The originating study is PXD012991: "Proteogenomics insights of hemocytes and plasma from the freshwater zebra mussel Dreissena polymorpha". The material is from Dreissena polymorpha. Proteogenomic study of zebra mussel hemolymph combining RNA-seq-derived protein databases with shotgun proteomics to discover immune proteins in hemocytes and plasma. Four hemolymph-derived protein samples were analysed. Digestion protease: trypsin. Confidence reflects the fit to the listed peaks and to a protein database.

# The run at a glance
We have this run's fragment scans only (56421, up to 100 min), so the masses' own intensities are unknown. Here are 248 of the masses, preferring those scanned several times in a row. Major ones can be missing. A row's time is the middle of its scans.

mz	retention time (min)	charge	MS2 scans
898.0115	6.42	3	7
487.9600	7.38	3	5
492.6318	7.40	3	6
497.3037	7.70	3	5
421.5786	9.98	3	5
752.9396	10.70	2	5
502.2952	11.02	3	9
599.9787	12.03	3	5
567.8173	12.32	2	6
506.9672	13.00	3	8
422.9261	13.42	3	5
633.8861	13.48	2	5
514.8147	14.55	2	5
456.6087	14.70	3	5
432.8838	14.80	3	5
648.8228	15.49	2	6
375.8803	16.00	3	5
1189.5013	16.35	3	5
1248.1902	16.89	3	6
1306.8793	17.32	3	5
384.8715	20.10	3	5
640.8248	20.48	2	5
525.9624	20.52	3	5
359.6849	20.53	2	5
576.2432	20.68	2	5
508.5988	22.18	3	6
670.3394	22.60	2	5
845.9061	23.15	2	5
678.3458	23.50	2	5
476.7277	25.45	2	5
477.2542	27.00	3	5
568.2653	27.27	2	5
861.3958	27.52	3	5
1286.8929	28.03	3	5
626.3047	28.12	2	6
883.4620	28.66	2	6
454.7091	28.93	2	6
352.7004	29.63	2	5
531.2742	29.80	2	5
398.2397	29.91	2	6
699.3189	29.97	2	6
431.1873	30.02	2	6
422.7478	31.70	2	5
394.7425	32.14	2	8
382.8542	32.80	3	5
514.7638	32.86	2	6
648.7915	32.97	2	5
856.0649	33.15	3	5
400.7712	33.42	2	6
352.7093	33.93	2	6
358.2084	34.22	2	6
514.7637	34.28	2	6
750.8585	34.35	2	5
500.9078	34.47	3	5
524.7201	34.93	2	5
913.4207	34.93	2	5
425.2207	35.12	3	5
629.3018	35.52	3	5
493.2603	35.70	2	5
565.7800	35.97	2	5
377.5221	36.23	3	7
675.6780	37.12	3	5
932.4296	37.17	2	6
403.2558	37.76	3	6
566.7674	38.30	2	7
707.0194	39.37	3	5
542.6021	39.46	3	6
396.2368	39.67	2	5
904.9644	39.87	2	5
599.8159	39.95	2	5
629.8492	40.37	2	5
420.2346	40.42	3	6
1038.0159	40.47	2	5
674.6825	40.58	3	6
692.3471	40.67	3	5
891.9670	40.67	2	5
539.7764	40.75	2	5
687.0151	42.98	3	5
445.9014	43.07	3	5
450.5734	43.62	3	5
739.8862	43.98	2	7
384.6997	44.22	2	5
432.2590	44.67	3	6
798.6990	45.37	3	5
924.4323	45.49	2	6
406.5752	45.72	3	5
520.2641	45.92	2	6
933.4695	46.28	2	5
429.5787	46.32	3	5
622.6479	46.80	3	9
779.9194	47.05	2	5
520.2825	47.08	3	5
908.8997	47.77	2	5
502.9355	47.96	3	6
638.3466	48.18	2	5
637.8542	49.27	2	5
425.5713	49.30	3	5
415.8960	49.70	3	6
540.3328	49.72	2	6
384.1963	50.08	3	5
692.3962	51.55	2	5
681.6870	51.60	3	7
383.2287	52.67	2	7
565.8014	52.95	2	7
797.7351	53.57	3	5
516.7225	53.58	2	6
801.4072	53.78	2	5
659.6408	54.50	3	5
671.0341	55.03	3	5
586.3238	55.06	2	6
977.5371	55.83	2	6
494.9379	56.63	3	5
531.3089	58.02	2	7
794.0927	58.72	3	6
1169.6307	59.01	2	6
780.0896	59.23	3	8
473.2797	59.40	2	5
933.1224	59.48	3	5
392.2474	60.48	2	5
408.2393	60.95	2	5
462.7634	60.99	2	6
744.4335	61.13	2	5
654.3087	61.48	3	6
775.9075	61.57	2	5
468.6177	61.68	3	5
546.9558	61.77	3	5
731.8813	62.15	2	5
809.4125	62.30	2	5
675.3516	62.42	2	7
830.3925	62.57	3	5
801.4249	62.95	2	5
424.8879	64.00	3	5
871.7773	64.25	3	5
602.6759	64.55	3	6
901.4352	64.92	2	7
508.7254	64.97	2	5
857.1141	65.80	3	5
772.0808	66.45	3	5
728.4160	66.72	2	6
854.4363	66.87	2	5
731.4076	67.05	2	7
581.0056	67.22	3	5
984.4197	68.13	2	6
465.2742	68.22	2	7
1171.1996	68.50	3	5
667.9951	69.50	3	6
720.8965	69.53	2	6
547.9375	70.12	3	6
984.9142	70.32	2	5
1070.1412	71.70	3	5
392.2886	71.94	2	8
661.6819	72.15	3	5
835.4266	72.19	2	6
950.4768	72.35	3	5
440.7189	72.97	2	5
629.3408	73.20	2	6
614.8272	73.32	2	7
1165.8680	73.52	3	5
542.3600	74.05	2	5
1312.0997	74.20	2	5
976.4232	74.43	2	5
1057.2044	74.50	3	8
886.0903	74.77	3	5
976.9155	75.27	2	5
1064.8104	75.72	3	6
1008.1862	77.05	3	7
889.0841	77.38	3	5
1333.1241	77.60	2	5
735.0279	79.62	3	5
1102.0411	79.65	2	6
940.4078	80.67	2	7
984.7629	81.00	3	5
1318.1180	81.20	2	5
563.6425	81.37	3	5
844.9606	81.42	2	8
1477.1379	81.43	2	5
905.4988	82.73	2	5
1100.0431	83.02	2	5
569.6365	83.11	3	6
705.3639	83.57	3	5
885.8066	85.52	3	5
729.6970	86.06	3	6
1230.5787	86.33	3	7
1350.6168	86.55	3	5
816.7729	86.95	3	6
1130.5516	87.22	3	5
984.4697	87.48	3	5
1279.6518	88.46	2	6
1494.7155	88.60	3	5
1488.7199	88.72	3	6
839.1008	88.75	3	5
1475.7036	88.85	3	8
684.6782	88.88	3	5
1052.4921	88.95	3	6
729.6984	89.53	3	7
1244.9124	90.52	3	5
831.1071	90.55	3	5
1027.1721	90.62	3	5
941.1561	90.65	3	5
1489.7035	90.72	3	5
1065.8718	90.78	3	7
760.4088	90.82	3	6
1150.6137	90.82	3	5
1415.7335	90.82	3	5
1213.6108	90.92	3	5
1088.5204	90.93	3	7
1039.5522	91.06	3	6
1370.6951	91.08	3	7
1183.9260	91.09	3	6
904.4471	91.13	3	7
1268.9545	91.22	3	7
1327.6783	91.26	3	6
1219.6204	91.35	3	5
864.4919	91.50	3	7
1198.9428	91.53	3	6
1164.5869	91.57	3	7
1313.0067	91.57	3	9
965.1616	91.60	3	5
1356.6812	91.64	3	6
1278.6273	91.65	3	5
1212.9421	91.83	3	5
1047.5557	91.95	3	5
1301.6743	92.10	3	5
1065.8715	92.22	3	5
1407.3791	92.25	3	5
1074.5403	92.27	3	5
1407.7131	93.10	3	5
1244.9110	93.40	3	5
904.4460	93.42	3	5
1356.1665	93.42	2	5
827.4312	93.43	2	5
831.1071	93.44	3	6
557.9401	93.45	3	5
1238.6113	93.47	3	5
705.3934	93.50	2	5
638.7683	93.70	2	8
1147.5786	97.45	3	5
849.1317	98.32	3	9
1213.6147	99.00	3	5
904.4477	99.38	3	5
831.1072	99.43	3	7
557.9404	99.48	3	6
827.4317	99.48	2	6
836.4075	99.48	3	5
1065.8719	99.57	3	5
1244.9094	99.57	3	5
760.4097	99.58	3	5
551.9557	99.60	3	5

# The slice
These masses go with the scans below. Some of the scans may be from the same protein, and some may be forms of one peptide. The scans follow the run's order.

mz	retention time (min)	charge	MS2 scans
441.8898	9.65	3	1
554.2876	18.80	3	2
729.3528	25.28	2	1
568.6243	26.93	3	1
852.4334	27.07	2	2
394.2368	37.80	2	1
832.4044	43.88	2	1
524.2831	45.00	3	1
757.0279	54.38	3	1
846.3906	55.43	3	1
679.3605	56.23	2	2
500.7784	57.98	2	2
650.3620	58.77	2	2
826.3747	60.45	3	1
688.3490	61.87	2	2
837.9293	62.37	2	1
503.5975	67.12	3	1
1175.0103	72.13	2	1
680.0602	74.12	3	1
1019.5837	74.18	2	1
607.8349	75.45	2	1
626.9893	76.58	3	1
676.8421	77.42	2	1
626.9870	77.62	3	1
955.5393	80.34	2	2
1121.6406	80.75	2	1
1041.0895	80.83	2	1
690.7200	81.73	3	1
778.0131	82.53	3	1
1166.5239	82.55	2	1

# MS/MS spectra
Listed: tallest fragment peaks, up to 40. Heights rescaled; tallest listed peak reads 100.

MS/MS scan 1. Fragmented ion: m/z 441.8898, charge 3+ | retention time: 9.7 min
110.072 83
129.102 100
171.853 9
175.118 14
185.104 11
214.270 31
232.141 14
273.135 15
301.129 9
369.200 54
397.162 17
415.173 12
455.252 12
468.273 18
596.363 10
Best hit: HYNPSEKVHGR (high, 99%)
Matched peaks: 110.072 -> immonium H, 369.200 -> y3, 468.273 -> y4, 397.162 -> b3-H2O, 273.135 -> a2, 175.118 -> y1, 232.141 -> y2, 415.173 -> b3, 455.252 -> y8(2+), 185.104 -> y3(2+), 596.363 -> y5, 301.129 -> b2

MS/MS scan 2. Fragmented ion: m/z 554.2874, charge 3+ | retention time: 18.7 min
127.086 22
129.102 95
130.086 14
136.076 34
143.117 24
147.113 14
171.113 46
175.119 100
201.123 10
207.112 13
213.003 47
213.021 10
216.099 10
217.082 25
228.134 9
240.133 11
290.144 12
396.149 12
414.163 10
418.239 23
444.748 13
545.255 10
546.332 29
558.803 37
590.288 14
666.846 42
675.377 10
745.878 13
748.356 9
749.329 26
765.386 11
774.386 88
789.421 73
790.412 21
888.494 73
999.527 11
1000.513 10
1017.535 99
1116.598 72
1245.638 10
Best hit: IGGTSEVEVNEKKDR (high, 99%)
Matched peaks: 175.119 -> y1, 1017.535 -> y8, 774.386 -> y14(2+), 789.421 -> y6, 888.494 -> y7, 1116.598 -> y9, 171.113 -> b2, 666.846 -> y11(2+), 558.803 -> y9(2+), 546.332 -> y4, 217.082 -> SE internal, 143.117 -> a2, 418.239 -> y3, 444.748 -> y7(2+), 745.878 -> y13(2+), 290.144 -> y2, 999.527 -> y8-H2O, 765.386 -> y14-H2O(2+), 675.377 -> y5, 1000.513 -> y8-NH3, 545.255 -> b6, 216.099 -> GGT internal, 1245.638 -> y10, 228.134 -> b3

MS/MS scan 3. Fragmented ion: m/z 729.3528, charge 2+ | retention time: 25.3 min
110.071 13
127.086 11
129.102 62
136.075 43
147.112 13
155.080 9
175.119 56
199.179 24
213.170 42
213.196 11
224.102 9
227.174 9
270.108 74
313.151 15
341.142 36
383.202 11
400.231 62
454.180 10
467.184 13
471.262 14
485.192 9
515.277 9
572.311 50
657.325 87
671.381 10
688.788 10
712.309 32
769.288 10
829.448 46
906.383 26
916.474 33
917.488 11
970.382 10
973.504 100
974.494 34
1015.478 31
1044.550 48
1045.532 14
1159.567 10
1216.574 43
Best hit: GSPGDAGSTGVTAPQR (high, 99%)
Matched peaks: 973.504 -> y10, 657.325 -> y14(2+), 270.108 -> PGD internal, 400.231 -> y3, 175.119 -> y1, 572.311 -> y5, 1044.550 -> y11, 829.448 -> y8, 1216.574 -> y13, 341.142 -> PGDA internal, 916.474 -> y9, 471.262 -> y4, 467.184 -> b6-H2O, 383.202 -> y3-NH3, 127.086 -> PG-CO internal, 1159.567 -> y12, 671.381 -> y6, 155.080 -> PG internal, 224.102 -> b3-H2O, 485.192 -> b6

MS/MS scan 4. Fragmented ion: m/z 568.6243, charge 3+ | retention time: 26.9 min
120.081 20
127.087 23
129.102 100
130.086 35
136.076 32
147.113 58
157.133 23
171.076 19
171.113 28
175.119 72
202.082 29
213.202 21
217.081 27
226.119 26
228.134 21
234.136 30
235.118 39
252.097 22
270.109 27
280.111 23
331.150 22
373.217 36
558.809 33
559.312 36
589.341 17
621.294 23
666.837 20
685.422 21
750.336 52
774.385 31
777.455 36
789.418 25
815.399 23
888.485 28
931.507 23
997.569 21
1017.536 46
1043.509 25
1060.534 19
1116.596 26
Best hit: no peptide assigned

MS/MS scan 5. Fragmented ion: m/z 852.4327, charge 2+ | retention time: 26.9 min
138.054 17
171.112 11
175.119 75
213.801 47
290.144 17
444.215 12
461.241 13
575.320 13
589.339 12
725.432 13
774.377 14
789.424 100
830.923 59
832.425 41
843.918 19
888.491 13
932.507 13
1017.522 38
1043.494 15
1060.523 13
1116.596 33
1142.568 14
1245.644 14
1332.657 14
Best hit: unassigned

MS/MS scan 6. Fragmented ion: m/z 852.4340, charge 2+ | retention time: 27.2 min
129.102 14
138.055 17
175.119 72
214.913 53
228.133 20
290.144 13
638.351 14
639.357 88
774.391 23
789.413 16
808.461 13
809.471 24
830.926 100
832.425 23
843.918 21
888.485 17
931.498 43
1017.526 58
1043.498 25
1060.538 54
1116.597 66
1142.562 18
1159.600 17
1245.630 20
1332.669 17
Best hit: unidentified

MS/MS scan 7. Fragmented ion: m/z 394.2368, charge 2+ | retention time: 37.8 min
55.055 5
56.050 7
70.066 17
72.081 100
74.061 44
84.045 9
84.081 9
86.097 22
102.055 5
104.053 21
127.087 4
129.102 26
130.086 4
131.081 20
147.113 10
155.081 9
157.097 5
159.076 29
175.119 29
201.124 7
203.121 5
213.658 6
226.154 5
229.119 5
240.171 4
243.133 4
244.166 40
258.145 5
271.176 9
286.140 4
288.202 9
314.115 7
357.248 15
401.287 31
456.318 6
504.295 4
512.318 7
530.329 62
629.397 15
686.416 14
Best hit: TGVEIIR (high, 99%)
Matched peaks: 72.081 -> immonium V, 530.329 -> y4, 74.061 -> a1, 401.287 -> y3, 175.119 -> y1, 159.076 -> b2, 129.102 -> GV-CO internal, 86.097 -> immonium L/I, 131.081 -> a2, 629.397 -> y5, 686.416 -> y6, 84.045 -> immonium E-H2O, 271.176 -> y2-NH3, 288.202 -> y2, 512.318 -> y4-H2O, 201.124 -> VE-CO internal, 229.119 -> VE internal, 157.097 -> GV internal, 102.055 -> immonium E, 258.145 -> b3, 286.140 -> GVE internal, 243.133 -> EI internal

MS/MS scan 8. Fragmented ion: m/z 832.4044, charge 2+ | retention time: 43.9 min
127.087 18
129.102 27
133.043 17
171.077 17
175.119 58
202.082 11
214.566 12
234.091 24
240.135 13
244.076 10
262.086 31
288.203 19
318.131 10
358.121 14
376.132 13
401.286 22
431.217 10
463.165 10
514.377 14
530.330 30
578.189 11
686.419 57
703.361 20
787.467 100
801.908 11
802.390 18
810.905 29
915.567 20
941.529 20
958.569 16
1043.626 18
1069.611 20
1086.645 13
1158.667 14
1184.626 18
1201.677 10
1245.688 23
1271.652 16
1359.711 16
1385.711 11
Compared with scan 7, this peptide measures about 876.34 Da heavier. Shared peaks include scan 7's y1, y2, y3, y4 and y6.
Best hit: C[Carbamidomethyl]TNSDQK[Carbamyl]TGVEIIR (fairly high, 90%)
Matched peaks: 787.467 -> y7, 175.119 -> y1, 686.419 -> y6, 262.086 -> b2, 530.330 -> y4, 234.091 -> a2, 401.286 -> y3, 1069.611 -> y9-NH3, 288.203 -> y2, 1184.626 -> y10-NH3, 133.043 -> a1, 1271.652 -> y11-NH3, 958.569 -> y8, 358.121 -> b3-H2O, 376.132 -> b3, 1385.711 -> y12-NH3, 578.189 -> b5, 202.082 -> NS internal, 244.076 -> b2-H2O, 463.165 -> b4

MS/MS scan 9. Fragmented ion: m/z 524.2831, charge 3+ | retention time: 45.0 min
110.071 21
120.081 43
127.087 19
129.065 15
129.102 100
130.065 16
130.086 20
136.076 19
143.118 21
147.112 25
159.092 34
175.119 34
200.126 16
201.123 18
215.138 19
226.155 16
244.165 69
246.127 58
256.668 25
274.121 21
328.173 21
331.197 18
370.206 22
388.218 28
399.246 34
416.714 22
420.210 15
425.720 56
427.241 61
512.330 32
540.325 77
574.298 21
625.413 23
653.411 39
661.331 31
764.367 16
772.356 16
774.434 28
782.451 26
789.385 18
Best hit: GRNVILEQSWGSPK (high, 99%)
Matched peaks: 129.102 -> y1-H2O, 540.325 -> b5, 244.165 -> y2, 427.241 -> b4, 653.411 -> b6, 159.092 -> immonium W, 399.246 -> a4, 512.330 -> a5, 661.331 -> y6, 388.218 -> y4, 782.451 -> b7, 147.112 -> y1, 625.413 -> a6, 370.206 -> y4-H2O, 328.173 -> b3, 574.298 -> y5, 274.121 -> SW internal, 130.086 -> y1-NH3, 331.197 -> y3, 789.385 -> y7, 226.155 -> y2-H2O, 772.356 -> y7-NH3

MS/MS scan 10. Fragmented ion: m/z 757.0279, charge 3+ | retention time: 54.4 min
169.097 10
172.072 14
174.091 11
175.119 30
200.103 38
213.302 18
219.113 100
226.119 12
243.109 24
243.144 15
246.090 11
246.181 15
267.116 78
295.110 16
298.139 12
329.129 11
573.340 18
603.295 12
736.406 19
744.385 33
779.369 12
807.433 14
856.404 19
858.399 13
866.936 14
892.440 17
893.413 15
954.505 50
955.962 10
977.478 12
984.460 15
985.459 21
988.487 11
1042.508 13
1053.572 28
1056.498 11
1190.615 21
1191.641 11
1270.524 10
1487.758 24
Best hit: YMNGAASSPEAHVFAYGAAQVK (fairly high, 90%)
Matched peaks: 267.116 -> a2, 954.505 -> y9, 200.103 -> GAA internal, 744.385 -> y14(2+), 1053.572 -> y10, 1487.758 -> y14, 243.109 -> NGA internal, 736.406 -> y7, 573.340 -> y6, 295.110 -> b2, 246.181 -> y2, 807.433 -> y8, 866.936 -> y17(2+), 298.139 -> PEA internal

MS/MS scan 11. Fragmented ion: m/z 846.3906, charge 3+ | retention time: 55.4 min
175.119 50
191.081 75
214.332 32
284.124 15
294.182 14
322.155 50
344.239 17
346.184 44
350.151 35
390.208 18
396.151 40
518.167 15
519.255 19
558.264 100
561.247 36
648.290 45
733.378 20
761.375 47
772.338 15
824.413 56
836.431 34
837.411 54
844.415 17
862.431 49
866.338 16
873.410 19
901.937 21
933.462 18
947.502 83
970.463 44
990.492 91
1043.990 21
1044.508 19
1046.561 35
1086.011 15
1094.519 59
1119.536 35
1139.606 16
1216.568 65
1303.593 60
Best hit: YWTFHDRDISPEGATLEETNR (fairly high, 90%)
Matched peaks: 990.492 -> y9, 1216.568 -> y11, 1303.593 -> y12, 1094.519 -> y19(2+), 175.119 -> y1, 322.155 -> a2, 862.431 -> y7, 761.375 -> y6, 648.290 -> y5, 970.463 -> y17(2+), 561.247 -> b8(2+), 350.151 -> b2, 1119.536 -> y10, 901.937 -> y16(2+), 1043.990 -> y18(2+), 519.255 -> y4, 933.462 -> y8, 390.208 -> y3, 844.415 -> y15(2+), 284.124 -> PEG internal, 1086.011 -> y19-NH3(2+)

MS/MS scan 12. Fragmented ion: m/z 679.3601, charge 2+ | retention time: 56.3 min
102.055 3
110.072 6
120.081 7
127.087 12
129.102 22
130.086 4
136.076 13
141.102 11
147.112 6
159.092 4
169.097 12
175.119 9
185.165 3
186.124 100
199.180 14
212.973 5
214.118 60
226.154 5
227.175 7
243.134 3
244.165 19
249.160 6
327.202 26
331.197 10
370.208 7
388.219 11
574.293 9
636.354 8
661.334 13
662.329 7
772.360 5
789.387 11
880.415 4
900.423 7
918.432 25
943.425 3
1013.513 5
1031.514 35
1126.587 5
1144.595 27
Relative to scan 9, the neutral mass is about 213.12 Da lighter. Shared peaks include that scan's y1, y2, y3, y4, y5, y6 and y7. Shifted by that mass: scan 9's b4 to 214.118 (b2 here), b5 to 327.202 (b3 here).
Best hit: NVILEQSWGSPK (high, 99%)
Matched peaks: 186.124 -> a2, 214.118 -> b2, 1031.514 -> y9, 1144.595 -> y10, 327.202 -> b3, 918.432 -> y8, 129.102 -> y1-H2O, 244.165 -> y2, 199.180 -> IL-CO internal, 661.334 -> y6, 789.387 -> y7, 388.219 -> y4, 331.197 -> y3, 574.293 -> y5, 227.175 -> IL internal, 900.423 -> y8-H2O, 370.208 -> y4-H2O, 147.112 -> y1, 772.360 -> y7-NH3, 226.154 -> y2-H2O, 1126.587 -> y10-H2O, 130.086 -> y1-NH3, 159.092 -> immonium W, 102.055 -> immonium E, 243.134 -> LE internal

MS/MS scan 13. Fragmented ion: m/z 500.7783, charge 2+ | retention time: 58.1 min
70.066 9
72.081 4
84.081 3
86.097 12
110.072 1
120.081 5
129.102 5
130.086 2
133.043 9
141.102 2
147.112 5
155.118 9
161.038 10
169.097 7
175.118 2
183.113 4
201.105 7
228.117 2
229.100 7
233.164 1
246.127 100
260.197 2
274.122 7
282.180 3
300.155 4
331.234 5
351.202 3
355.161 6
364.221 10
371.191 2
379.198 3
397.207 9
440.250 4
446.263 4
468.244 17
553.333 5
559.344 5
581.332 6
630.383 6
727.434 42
Best hit: C[Carbamidomethyl]IPALDAIK (high, 99%)
Matched peaks: 246.127 -> a2, 727.434 -> y7, 468.244 -> PALDA internal, 86.097 -> immonium L/I, 364.221 -> y7(2+), 397.207 -> PALD internal, 70.066 -> immonium P, 133.043 -> a1, 274.122 -> b2, 169.097 -> PA internal, 630.383 -> y6, 581.332 -> PALDAI internal, 331.234 -> y3, 147.112 -> y1, 129.102 -> y1-H2O, 559.344 -> y5, 300.155 -> ALD internal, 446.263 -> y4, 282.180 -> IPA internal, 84.081 -> immonium K-NH3, 141.102 -> PA-CO internal, 130.086 -> y1-NH3, 371.191 -> ALDA internal, 260.197 -> y2

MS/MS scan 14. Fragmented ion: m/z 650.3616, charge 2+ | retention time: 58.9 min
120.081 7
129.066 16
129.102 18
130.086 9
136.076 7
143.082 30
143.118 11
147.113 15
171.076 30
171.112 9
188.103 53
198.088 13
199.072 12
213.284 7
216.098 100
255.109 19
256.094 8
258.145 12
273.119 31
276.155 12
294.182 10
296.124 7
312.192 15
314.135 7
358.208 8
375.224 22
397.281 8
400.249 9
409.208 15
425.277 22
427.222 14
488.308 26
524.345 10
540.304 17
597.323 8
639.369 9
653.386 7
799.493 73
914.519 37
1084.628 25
Best hit: NTGIDPTIIVEK (high, 99%)
Matched peaks: 216.098 -> b2, 799.493 -> y7, 188.103 -> a2, 914.519 -> y8, 273.119 -> b3, 488.308 -> y4, 1084.628 -> y10, 375.224 -> y3, 425.277 -> PTII internal, 255.109 -> b3-H2O, 129.102 -> y1-H2O, 147.113 -> y1, 312.192 -> PTI internal, 427.222 -> IDPT internal, 198.088 -> b2-H2O, 258.145 -> y2-H2O, 199.072 -> b2-NH3, 276.155 -> y2, 143.118 -> GI-CO internal, 524.345 -> PTIIV internal, 294.182 -> PTI-H2O internal, 171.112 -> GI internal, 400.249 -> y7(2+), 130.086 -> y1-NH3, 256.094 -> b3-NH3, 296.124 -> DPT-H2O internal, 314.135 -> DPT internal, 653.386 -> PTIIVE internal

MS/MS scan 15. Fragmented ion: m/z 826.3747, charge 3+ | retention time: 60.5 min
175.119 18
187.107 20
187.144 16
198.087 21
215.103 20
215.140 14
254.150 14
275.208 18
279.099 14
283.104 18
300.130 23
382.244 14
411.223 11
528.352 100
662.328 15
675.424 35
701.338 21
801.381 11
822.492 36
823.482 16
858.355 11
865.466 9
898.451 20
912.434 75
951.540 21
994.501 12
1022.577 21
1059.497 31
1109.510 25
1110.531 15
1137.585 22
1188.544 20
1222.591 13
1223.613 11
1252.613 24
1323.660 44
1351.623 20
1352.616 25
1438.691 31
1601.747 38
Best hit: GTGSGGSDASVYDADDAEFFPGVKK (high, 99%)
Matched peaks: 528.352 -> y5, 1323.660 -> y12, 1601.747 -> y14, 822.492 -> y7, 675.424 -> y6, 1438.691 -> y13, 1059.497 -> y20(2+), 1252.613 -> y11, 1137.585 -> y10, 198.087 -> b3-H2O, 1022.577 -> y9, 951.540 -> y8, 187.107 -> SV internal, 275.208 -> y2, 662.328 -> y12(2+), 254.150 -> PGV internal, 279.099 -> YD internal, 382.244 -> PGVK internal, 858.355 -> b11-H2O, 801.381 -> y14(2+)
Apparently also in the isolation window: NGQYEFPNPEWNR, charge 2, m/z 825.87; its peaks: 175.119 -> y1, 300.130 -> b3, 701.338 -> y5, 912.434 -> y7, 1188.544 -> y9

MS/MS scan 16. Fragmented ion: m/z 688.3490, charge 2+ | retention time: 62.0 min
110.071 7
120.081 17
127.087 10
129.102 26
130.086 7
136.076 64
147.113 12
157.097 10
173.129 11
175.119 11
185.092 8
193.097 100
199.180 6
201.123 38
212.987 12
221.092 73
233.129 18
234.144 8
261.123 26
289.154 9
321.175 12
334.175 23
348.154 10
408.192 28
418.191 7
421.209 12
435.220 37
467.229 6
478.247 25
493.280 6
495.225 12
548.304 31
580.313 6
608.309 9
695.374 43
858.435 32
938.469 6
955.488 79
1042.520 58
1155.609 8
Best hit: GYISPYFINSSK (high, 99%)
Matched peaks: 193.097 -> a2, 955.488 -> y8, 221.092 -> b2, 136.076 -> immonium Y, 1042.520 -> y9, 695.374 -> y6, 201.123 -> IS internal, 435.220 -> y4, 858.435 -> y7, 548.304 -> y5, 408.192 -> PYF internal, 129.102 -> y1-H2O, 261.123 -> PY internal, 478.247 -> y8(2+), 334.175 -> b3, 233.129 -> PY-CO internal, 120.081 -> immonium F, 421.209 -> b4, 321.175 -> y3, 147.113 -> y1, 495.225 -> SPYF internal, 173.129 -> IS-CO internal, 348.154 -> SPY internal, 157.097 -> SP-CO internal, 234.144 -> y2, 185.092 -> SP internal, 1155.609 -> y10, 418.191 -> y4-NH3, 130.086 -> y1-NH3, 938.469 -> y8-NH3

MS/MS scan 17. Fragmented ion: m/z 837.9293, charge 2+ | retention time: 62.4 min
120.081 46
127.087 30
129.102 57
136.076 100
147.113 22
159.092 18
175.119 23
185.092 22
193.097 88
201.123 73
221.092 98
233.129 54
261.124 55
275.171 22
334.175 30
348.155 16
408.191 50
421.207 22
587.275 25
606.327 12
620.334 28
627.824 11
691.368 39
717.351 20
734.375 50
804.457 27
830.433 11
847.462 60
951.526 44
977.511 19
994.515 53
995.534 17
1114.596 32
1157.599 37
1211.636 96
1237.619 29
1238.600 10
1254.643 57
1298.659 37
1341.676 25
Relative to scan 16, this peptide measures about 299.16 Da heavier. Shared peaks include scan 16's b2, b3, b4 and y1. Moved by the same mass: that scan's y3 to 620.334 (y6 here), y4 to 734.375 (y7 here), y5 to 847.462 (y8 here), y7 to 1157.599 (y10 here), y8 to 1254.643 (y11 here).
Best hit: GYISPYFINSSK[Carbamyl]GAK (fairly high, 90%)
Matched peaks: 136.076 -> immonium Y, 221.092 -> b2, 193.097 -> a2, 201.123 -> y2-NH3, 847.462 -> y8, 129.102 -> y1-H2O, 1254.643 -> y11, 261.124 -> PY internal, 233.129 -> PY-CO internal, 408.191 -> PYF internal, 734.375 -> y7, 120.081 -> immonium F, 1157.599 -> y10, 334.175 -> b3, 1237.619 -> y11-NH3, 620.334 -> y6, 1341.676 -> y12, 147.113 -> y1, 275.171 -> y3, 421.207 -> b4, 185.092 -> SP internal, 717.351 -> y7-NH3, 977.511 -> y9-NH3, 348.155 -> SPY internal, 830.433 -> y8-NH3, 627.824 -> y11(2+)

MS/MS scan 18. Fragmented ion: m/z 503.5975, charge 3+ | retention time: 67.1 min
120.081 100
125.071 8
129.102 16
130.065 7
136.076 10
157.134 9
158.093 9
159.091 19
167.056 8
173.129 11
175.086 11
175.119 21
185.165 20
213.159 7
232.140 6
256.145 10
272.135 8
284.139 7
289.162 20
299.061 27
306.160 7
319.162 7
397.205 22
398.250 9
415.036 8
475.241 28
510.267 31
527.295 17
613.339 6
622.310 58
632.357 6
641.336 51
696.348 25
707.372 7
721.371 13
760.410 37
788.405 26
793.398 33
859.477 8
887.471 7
Best hit: RLGAENFVFWGGR (high, 99%)
Matched peaks: 120.081 -> immonium F, 622.310 -> y5, 641.336 -> b6, 760.410 -> a7, 510.267 -> b5-NH3, 475.241 -> y4, 788.405 -> b7, 175.119 -> y1, 289.162 -> y3, 159.091 -> immonium W, 527.295 -> b5, 721.371 -> y6, 398.250 -> b4, 158.093 -> y1-NH3, 859.477 -> a8, 272.135 -> y3-NH3, 887.471 -> b8, 613.339 -> a6, 232.140 -> y2

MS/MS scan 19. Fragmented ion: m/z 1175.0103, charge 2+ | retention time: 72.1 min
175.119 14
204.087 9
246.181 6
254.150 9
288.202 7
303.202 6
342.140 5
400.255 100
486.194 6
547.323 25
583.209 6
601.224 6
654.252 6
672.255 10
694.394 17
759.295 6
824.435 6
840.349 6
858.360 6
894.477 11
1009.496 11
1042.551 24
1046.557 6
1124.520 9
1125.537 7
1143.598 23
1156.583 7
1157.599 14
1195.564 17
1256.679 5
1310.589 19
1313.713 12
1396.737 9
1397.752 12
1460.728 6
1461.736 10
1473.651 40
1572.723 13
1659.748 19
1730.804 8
Compared with scan 15, this peptide measures about 128.10 Da lighter. Moved by the same mass: scan 15's y5 to 400.255 (y4 here), y6 to 547.323 (y5 here), y7 to 694.394 (y6 here), y9 to 894.477 (y8 here), y10 to 1009.496 (y9 here).
Best hit: GTGSGGSDASVYDADDAEFFPGVK (high, 99%)
Matched peaks: 400.255 -> y4, 1473.651 -> y13, 547.323 -> y5, 1659.748 -> y15, 1310.589 -> y12, 694.394 -> y6, 1195.564 -> y11, 1572.723 -> y14, 894.477 -> y8, 1009.496 -> y9, 672.255 -> b9-H2O, 254.150 -> PGV internal, 1124.520 -> y10, 1730.804 -> y16, 601.224 -> b8-H2O, 486.194 -> b7-H2O, 858.360 -> b11-H2O, 246.181 -> y2, 303.202 -> y3, 759.295 -> b10-H2O, 342.140 -> b5-H2O
Apparently also in the isolation window: LTVEAM[Oxidation]NIM[Oxidation]GITPEEQSALLR, charge 2, m/z 1174.60; its peaks: 175.119 -> y1, 288.202 -> y2, 1042.551 -> y9, 1143.598 -> y10, 1256.679 -> y11, 1313.713 -> y12

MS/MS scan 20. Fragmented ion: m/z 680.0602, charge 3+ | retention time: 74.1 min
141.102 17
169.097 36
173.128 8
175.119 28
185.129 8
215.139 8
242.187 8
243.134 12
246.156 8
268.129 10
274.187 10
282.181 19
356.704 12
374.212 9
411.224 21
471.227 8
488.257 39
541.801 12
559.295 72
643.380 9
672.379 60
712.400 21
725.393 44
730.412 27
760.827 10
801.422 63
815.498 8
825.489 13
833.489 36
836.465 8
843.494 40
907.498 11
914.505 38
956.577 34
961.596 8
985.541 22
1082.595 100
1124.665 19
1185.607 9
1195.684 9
Best hit: KISSVQSILPALELANQAR (high, 99%)
Matched peaks: 1082.595 -> y10, 559.295 -> y5, 801.422 -> y7, 672.379 -> y6, 843.494 -> b8, 488.257 -> y4, 914.505 -> y8, 169.097 -> PA internal, 956.577 -> b9, 175.119 -> y1, 730.412 -> b7, 985.541 -> y9, 411.224 -> PALE internal, 712.400 -> b7-H2O, 1124.665 -> b11, 282.181 -> LPA internal, 141.102 -> PA-CO internal, 825.489 -> b8-H2O, 356.704 -> b7-H2O(2+), 243.134 -> LE internal, 541.801 -> y10(2+), 1195.684 -> y11, 643.380 -> b6, 374.212 -> y3, 246.156 -> y2, 242.187 -> b2, 215.139 -> LE-CO internal, 471.227 -> y4-NH3, 815.498 -> a8, 185.129 -> AL internal

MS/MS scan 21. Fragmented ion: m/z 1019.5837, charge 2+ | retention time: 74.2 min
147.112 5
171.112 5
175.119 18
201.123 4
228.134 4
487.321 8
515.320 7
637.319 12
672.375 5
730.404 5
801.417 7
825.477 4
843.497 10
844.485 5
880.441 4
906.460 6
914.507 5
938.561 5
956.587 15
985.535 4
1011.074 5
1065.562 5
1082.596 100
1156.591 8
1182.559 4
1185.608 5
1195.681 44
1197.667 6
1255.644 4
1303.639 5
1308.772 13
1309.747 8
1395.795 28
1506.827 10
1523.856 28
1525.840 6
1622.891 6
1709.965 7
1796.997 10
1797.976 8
The same neutral mass as scan 20, at another charge and at about the same time. The peaks in common include scan 20's b9, y1, y6, y7, y8, y9, y10 and y11.
Best hit: KISSVQSILPALELANQAR (high, 99%)
Matched peaks: 1082.596 -> y10, 1195.681 -> y11, 1523.856 -> y14, 1395.795 -> y13, 175.119 -> y1, 956.587 -> b9, 1308.772 -> y12, 843.497 -> b8, 1506.827 -> y14-NH3, 1796.997 -> y17, 487.321 -> a5, 515.320 -> b5, 801.417 -> y7, 1709.965 -> y16, 1622.891 -> y15, 938.561 -> b9-H2O, 672.375 -> y6, 914.507 -> y8, 730.404 -> b7, 1011.074 -> precursor-NH3(2+), 1065.562 -> y10-NH3, 985.535 -> y9, 228.134 -> VQ internal, 825.477 -> b8-H2O, 201.123 -> IS internal

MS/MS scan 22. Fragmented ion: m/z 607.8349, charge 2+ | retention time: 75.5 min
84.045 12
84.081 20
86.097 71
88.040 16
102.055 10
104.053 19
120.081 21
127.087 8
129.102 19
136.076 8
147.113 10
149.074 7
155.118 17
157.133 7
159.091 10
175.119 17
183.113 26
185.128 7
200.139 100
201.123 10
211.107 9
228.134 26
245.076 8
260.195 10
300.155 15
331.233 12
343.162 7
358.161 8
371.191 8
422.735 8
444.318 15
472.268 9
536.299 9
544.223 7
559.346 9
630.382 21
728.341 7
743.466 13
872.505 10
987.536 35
Best hit: NLDEIADLALK (high, 99%)
Matched peaks: 200.139 -> a2, 86.097 -> immonium L/I, 987.536 -> y9, 228.134 -> b2, 630.382 -> y6, 84.081 -> immonium K-NH3, 129.102 -> y1-H2O, 88.040 -> immonium D, 300.155 -> IAD internal, 444.318 -> y4, 743.466 -> y7, 331.233 -> y3, 84.045 -> immonium E-H2O, 872.505 -> y8, 147.113 -> y1, 102.055 -> immonium E, 260.195 -> y2, 211.107 -> b2-NH3, 559.346 -> y5, 371.191 -> ADLA internal, 245.076 -> DE internal, 358.161 -> LDE internal, 157.133 -> IA-CO internal, 185.128 -> IA internal, 343.162 -> b3

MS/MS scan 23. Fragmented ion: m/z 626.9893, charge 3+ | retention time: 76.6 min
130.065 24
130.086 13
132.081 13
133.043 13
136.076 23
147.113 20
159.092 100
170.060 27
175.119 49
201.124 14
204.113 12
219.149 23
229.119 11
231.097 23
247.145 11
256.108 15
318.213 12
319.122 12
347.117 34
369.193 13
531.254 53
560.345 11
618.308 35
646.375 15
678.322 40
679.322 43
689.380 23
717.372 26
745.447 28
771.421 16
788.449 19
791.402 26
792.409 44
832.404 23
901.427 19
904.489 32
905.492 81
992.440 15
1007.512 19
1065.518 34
Best hit: KGVMMAVDC[Carbamidomethyl]VVEELK[Carbamyl]K (fairly high, 90%)
Matched peaks: 618.308 -> b6, 717.372 -> b7, 832.404 -> b8, 689.380 -> y5, 147.113 -> y1, 788.449 -> y6, 771.421 -> y6-NH3, 992.440 -> b9, 130.086 -> y1-NH3, 133.043 -> immonium C(cam), 318.213 -> y2, 560.345 -> y4

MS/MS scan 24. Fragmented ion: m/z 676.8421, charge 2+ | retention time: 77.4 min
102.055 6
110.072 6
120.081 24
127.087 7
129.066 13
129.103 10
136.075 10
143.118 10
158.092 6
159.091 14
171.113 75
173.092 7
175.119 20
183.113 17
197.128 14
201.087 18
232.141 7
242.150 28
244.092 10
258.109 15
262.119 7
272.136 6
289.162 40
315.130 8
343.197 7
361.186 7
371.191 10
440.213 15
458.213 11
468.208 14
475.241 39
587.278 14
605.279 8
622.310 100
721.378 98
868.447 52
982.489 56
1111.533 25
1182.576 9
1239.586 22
Relative to scan 18, the neutral mass is about 156.10 Da lighter. The peaks in common include scan 18's y1, y2, y3, y4, y5 and y6. Shifted by that mass: scan 18's b4 to 242.150 (b3 here), b5 to 371.191 (b4 here).
Best hit: LGAENFVFWGGR (high, 99%)
Matched peaks: 622.310 -> y5, 721.378 -> y6, 171.113 -> b2, 982.489 -> y8, 868.447 -> y7, 289.162 -> y3, 475.241 -> y4, 242.150 -> b3, 1111.533 -> y9, 120.081 -> immonium F, 1239.586 -> y11, 175.119 -> y1, 201.087 -> AE internal, 258.109 -> GAE internal, 468.208 -> b5-NH3, 159.091 -> immonium W, 129.066 -> GA internal, 458.213 -> y4-NH3, 371.191 -> b4, 143.118 -> a2, 244.092 -> EN internal, 1182.576 -> y10, 315.130 -> AEN internal, 605.279 -> y5-NH3, 343.197 -> a4, 232.141 -> y2, 262.119 -> NF internal, 361.186 -> NFV internal, 173.092 -> AE-CO internal, 158.092 -> y1-NH3, 102.055 -> immonium E, 272.136 -> y3-NH3

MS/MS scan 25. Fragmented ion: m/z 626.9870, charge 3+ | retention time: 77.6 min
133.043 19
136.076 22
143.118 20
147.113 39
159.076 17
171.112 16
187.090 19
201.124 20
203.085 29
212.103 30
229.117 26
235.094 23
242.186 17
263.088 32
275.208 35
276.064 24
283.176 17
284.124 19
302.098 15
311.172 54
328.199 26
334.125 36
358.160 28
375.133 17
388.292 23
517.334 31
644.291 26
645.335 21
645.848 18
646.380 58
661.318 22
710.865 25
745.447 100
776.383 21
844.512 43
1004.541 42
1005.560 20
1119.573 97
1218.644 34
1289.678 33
Best hit: [Carbamyl]-KGVMMAVDC[Carbamidomethyl]VVEELKK (medium, 75%); or K[Carbamyl]GVMMAVDC[Carbamidomethyl]VVEELKK (very low, 15%)
Matched peaks, taking the likeliest candidate: 745.447 -> y6, 1119.573 -> y9, 646.380 -> y5, 311.172 -> b3-NH3, 844.512 -> y7, 1004.541 -> y8, 147.113 -> y1, 334.125 -> MMA internal, 275.208 -> y2, 1218.644 -> y10, 1289.678 -> y11, 263.088 -> MM internal, 517.334 -> y4, 212.103 -> b2-NH3, 203.085 -> MA internal, 358.160 -> VEE internal, 644.291 -> b6-NH3, 229.117 -> VE internal, 328.199 -> b3, 710.865 -> y12(2+), 276.064 -> DC[Carbamidomethyl] internal, 388.292 -> y3, 235.094 -> MM-CO internal, 661.318 -> b6, 776.383 -> y13(2+), 645.335 -> y11(2+), 143.118 -> AV-CO internal, 201.124 -> VE-CO internal, 133.043 -> immonium C(cam), 375.133 -> VDC[Carbamidomethyl] internal, 242.186 -> LK internal, 171.112 -> AV internal

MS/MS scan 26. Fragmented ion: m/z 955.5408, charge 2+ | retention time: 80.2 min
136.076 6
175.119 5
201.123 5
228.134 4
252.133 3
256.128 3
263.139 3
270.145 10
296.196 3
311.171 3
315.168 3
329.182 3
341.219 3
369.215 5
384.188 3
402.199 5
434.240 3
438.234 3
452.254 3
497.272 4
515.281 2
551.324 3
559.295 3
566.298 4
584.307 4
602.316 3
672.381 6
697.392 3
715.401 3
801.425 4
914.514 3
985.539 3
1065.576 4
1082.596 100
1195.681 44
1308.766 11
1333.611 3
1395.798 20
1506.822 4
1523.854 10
Against scan 21, this peptide measures about 128.09 Da lighter. Recurring here: that scan's y7, y8, y9, y10, y11, y12, y13 and y14. Moved by the same mass: scan 21's b7 to 602.316 (b6 here), b8 to 715.401 (b7 here).
Best hit: ISSVQSILPALELANQAR (high, 99%)
Matched peaks: 1082.596 -> y10, 1195.681 -> y11, 1395.798 -> y13, 1308.766 -> y12, 1523.854 -> y14, 270.145 -> b3-H2O, 672.381 -> y6, 175.119 -> y1, 369.215 -> b4-H2O, 201.123 -> b2, 402.199 -> SSVQ internal, 584.307 -> b6-H2O, 801.425 -> y7, 1065.576 -> y10-NH3, 228.134 -> VQ internal, 497.272 -> b5-H2O, 1506.822 -> y14-NH3, 311.171 -> QSI-H2O internal, 697.392 -> b7-H2O, 329.182 -> QSI internal, 715.401 -> b7, 602.316 -> b6, 559.295 -> y5, 315.168 -> SVQ internal, 914.514 -> y8, 985.539 -> y9, 515.281 -> b5

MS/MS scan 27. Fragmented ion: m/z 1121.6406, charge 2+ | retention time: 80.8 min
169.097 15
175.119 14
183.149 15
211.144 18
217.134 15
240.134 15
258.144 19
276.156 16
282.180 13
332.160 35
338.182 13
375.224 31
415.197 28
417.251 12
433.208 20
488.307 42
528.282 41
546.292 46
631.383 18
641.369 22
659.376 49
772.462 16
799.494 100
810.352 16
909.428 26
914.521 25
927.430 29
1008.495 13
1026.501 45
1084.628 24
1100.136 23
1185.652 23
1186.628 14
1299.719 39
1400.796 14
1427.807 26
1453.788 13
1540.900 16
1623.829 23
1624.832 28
Compared with scan 14, the neutral mass is about 942.56 Da heavier. The peaks in common include scan 14's y2, y3, y4, y7, y8 and y10.
Best hit: IPAYTIIK[Carbamyl]NTGIDPTIIVEK (fairly high, 90%)
Matched peaks: 799.494 -> y7, 659.376 -> b6, 546.292 -> b5, 488.307 -> y4, 528.282 -> b5-H2O, 1299.719 -> y12, 332.160 -> PAY internal, 375.224 -> y3, 914.521 -> y8, 1084.628 -> y10, 641.369 -> b6-H2O, 433.208 -> PAYT internal, 258.144 -> y2-H2O, 211.144 -> b2, 631.383 -> a6, 276.156 -> y2, 772.462 -> b7, 169.097 -> PA internal, 183.149 -> a2, 1453.788 -> y13-NH3, 282.180 -> b3

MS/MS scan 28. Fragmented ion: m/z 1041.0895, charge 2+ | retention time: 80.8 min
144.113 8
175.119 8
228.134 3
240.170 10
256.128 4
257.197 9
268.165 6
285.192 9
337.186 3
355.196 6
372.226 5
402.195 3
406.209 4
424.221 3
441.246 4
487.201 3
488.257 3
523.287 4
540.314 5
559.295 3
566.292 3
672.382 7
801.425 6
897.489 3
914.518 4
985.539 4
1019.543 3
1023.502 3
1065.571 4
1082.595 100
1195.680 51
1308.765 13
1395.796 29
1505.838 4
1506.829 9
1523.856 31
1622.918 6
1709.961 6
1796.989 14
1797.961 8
Compared with scan 20, this peptide measures about 43.01 Da heavier. The peaks in common include that scan's y1, y4, y5, y6, y7, y9, y10 and y11. Shifted by that mass: that scan's b2 to 285.192.
Best hit: K[Carbamyl]ISSVQSILPALELANQAR (fairly high, 85%); or anything else (very low, 15%)
Matched peaks: 1082.595 -> y10, 1195.680 -> y11, 1523.856 -> y14, 1395.796 -> y13, 1796.989 -> y17, 1308.765 -> y12, 1506.829 -> y14-NH3, 285.192 -> b2, 257.197 -> a2, 175.119 -> y1, 144.113 -> a1, 672.382 -> y6, 268.165 -> b2-NH3, 1622.918 -> y15, 801.425 -> y7, 1709.961 -> y16, 355.196 -> b3-NH3, 372.226 -> b3, 540.314 -> b5-H2O, 985.539 -> y9, 441.246 -> b4-H2O, 1065.571 -> y10-NH3, 559.295 -> y5, 488.257 -> y4, 228.134 -> VQ internal, 402.195 -> SSVQ internal

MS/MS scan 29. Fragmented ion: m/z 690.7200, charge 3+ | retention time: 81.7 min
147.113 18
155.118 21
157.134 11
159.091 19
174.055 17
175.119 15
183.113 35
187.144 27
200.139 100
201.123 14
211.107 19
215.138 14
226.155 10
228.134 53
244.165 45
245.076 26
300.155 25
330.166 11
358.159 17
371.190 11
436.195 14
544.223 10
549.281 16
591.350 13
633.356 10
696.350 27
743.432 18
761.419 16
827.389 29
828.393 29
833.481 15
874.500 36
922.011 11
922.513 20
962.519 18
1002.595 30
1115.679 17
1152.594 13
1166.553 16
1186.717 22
Against scan 22, this peptide measures about 855.48 Da heavier. Shared peaks include scan 22's b2 and y1. Shifted by that mass: scan 22's y2 to 1115.679 (y10 here), y3 to 1186.717 (y11 here).
Best hit: NLDEIADLALKLQQTTGVK (high, 99%)
Matched peaks: 200.139 -> a2, 228.134 -> b2, 874.500 -> y8, 1002.595 -> y9, 245.076 -> DE internal, 300.155 -> IAD internal, 1186.717 -> y11, 922.513 -> y17(2+) iso1, 211.107 -> b2-NH3, 962.519 -> b18(2+), 743.432 -> y14(2+), 147.113 -> y1, 1115.679 -> y10, 358.159 -> LDE internal, 761.419 -> y7, 371.190 -> ADLA internal, 922.011 -> y17(2+), 633.356 -> y6

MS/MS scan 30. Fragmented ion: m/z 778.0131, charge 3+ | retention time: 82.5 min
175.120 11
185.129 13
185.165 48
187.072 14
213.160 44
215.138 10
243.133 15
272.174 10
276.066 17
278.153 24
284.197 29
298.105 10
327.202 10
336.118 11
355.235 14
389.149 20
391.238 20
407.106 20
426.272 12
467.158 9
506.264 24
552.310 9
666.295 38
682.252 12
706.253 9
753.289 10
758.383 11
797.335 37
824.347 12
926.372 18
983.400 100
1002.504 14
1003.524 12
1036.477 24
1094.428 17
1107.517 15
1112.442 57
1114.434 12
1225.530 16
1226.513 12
Best hit: VLAAAGSMGYDALEGEMC[Carbamidomethyl]DLMK (high, 99%)
Matched peaks: 983.400 -> y8, 1112.442 -> y9, 185.165 -> a2, 213.160 -> b2, 666.295 -> y5, 797.335 -> y6, 284.197 -> b3, 506.264 -> y4, 278.153 -> y2, 1036.477 -> b11, 407.106 -> MC[Carbamidomethyl]D internal, 391.238 -> y3, 389.149 -> C[Carbamidomethyl]DL internal, 926.372 -> y7, 276.066 -> C[Carbamidomethyl]D internal, 1094.428 -> y9-H2O, 1225.530 -> y10, 1107.517 -> b12, 243.133 -> LE internal, 187.072 -> DA internal, 355.235 -> b4, 185.129 -> LA internal, 426.272 -> b5, 336.118 -> GYD internal, 758.383 -> b9, 327.202 -> LAAA internal, 215.138 -> LE-CO internal, 467.158 -> MGYD internal, 552.310 -> b7-H2O

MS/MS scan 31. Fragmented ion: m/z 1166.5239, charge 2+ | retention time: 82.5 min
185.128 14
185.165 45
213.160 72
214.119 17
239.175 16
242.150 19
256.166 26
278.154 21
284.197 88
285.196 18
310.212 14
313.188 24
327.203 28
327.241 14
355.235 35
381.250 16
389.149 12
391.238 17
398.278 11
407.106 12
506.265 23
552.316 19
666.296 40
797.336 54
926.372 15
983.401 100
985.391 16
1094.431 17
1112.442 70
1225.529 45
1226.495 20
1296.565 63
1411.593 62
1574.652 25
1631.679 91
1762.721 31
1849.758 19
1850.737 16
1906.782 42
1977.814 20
The same neutral mass as scan 30, at another charge and at about the same time. Recurring here: that scan's y3, y4, y5, y6, y7, y8, y9 and y10.
Best hit: VLAAAGSMGYDALEGEMC[Carbamidomethyl]DLMK (high, 99%)
Matched peaks: 983.401 -> y8, 1631.679 -> y14, 284.197 -> b3, 213.160 -> b2, 1112.442 -> y9, 1296.565 -> y11, 1411.593 -> y12, 797.336 -> y6, 1225.529 -> y10, 185.165 -> a2, 1906.782 -> y17, 666.296 -> y5, 355.235 -> b4, 1762.721 -> y15, 327.203 -> LAAA internal, 256.166 -> LAA internal, 1574.652 -> y13, 506.265 -> y4, 278.154 -> y2, 1977.814 -> y18, 552.316 -> b7-H2O, 1849.758 -> y16, 1094.431 -> y9-H2O, 214.119 -> AAA internal, 391.238 -> y3, 926.372 -> y7, 185.128 -> LA internal, 327.241 -> a4, 389.149 -> C[Carbamidomethyl]DL internal, 407.106 -> MC[Carbamidomethyl]D internal

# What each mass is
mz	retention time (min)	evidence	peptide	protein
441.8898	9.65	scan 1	HYNPSEKVHGR	Xylose isomerase (A0A9D4E4B6)
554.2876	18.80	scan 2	IGGTSEVEVNEKKDR	Heat shock protein 60 (A0A9D4HIY9)
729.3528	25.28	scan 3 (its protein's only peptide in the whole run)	GSPGDAGSTGVTAPQR	Calponin-homology (CH) domain-containing protein (A0A9D4GAK7) (rests on one peptide)
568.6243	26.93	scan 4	unknown	-
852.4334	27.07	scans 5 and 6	unknown	-
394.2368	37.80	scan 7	TGVEIIR	Heat shock protein 60 (A0A9D4HIY9)
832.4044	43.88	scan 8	C[Carbamidomethyl]TNSDQK[Carbamyl]TGVEIIR	Heat shock protein 60 (A0A9D4HIY9)
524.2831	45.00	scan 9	GRNVILEQSWGSPK	Heat shock protein 60 (A0A9D4HIY9)
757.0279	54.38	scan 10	YMNGAASSPEAHVFAYGAAQVK	Xylose isomerase (A0A9D4E4B6)
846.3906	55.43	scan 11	YWTFHDRDISPEGATLEETNR	Xylose isomerase (A0A9D4E4B6)
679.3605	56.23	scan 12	NVILEQSWGSPK	Heat shock protein 60 (A0A9D4HIY9)
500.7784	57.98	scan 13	C[Carbamidomethyl]IPALDAIK	Heat shock protein 60 (A0A9D4HIY9)
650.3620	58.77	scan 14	NTGIDPTIIVEK	Heat shock protein 60 (A0A9D4HIY9)
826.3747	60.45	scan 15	GTGSGGSDASVYDADDAEFFPGVKK	Xylose isomerase (A0A9D4E4B6)
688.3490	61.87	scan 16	GYISPYFINSSK	Heat shock protein 60 (A0A9D4HIY9)
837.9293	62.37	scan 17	GYISPYFINSSK[Carbamyl]GAK	Heat shock protein 60 (A0A9D4HIY9)
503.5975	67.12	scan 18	RLGAENFVFWGGR	Xylose isomerase (A0A9D4E4B6)
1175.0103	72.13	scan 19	GTGSGGSDASVYDADDAEFFPGVK	Xylose isomerase (A0A9D4E4B6)
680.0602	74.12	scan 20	KISSVQSILPALELANQAR	Heat shock protein 60 (A0A9D4HIY9)
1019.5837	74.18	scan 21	KISSVQSILPALELANQAR	Heat shock protein 60 (A0A9D4HIY9)
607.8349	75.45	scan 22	NLDEIADLALK	Xylose isomerase (A0A9D4E4B6)
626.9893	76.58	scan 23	KGVMMAVDC[Carbamidomethyl]VVEELK[Carbamyl]K	Heat shock protein 60 (A0A9D4HIY9)
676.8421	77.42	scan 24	LGAENFVFWGGR	Xylose isomerase (A0A9D4E4B6)
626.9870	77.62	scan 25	[Carbamyl]-KGVMMAVDC[Carbamidomethyl]VVEELKK (site uncertain)	Heat shock protein 60 (A0A9D4HIY9)
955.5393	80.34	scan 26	ISSVQSILPALELANQAR	Heat shock protein 60 (A0A9D4HIY9)
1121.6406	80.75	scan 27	IPAYTIIK[Carbamyl]NTGIDPTIIVEK	Heat shock protein 60 (A0A9D4HIY9)
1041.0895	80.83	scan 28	K[Carbamyl]ISSVQSILPALELANQAR	Heat shock protein 60 (A0A9D4HIY9)
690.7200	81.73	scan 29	NLDEIADLALKLQQTTGVK	Xylose isomerase (A0A9D4E4B6)
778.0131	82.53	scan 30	VLAAAGSMGYDALEGEMC[Carbamidomethyl]DLMK	Heat shock protein 60 (A0A9D4HIY9)
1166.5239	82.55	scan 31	VLAAAGSMGYDALEGEMC[Carbamidomethyl]DLMK	Heat shock protein 60 (A0A9D4HIY9)

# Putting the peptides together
- Scans 1, 10, 11, 15, 18, 19, 22, 24 and 29: 9 peptides of Xylose isomerase (DPMN_174954, A0A9D4E4B6). These scans cover residues 10-34, 51-61, 122-161, 175-196 and 204-216 of its 301 residues.
- Scans 2, 7, 8, 9, 12, 13, 14, 16, 17, 20, 21, 23, 25, 26, 27, 28, 30 and 31: 14 peptides of Heat shock protein 60 (DPMN_062056, A0A9D4HIY9). These scans cover residues 64-77, 147-162, 227-241, 255-273, 411-425, 452-474 and 479-520 of its 580 residues.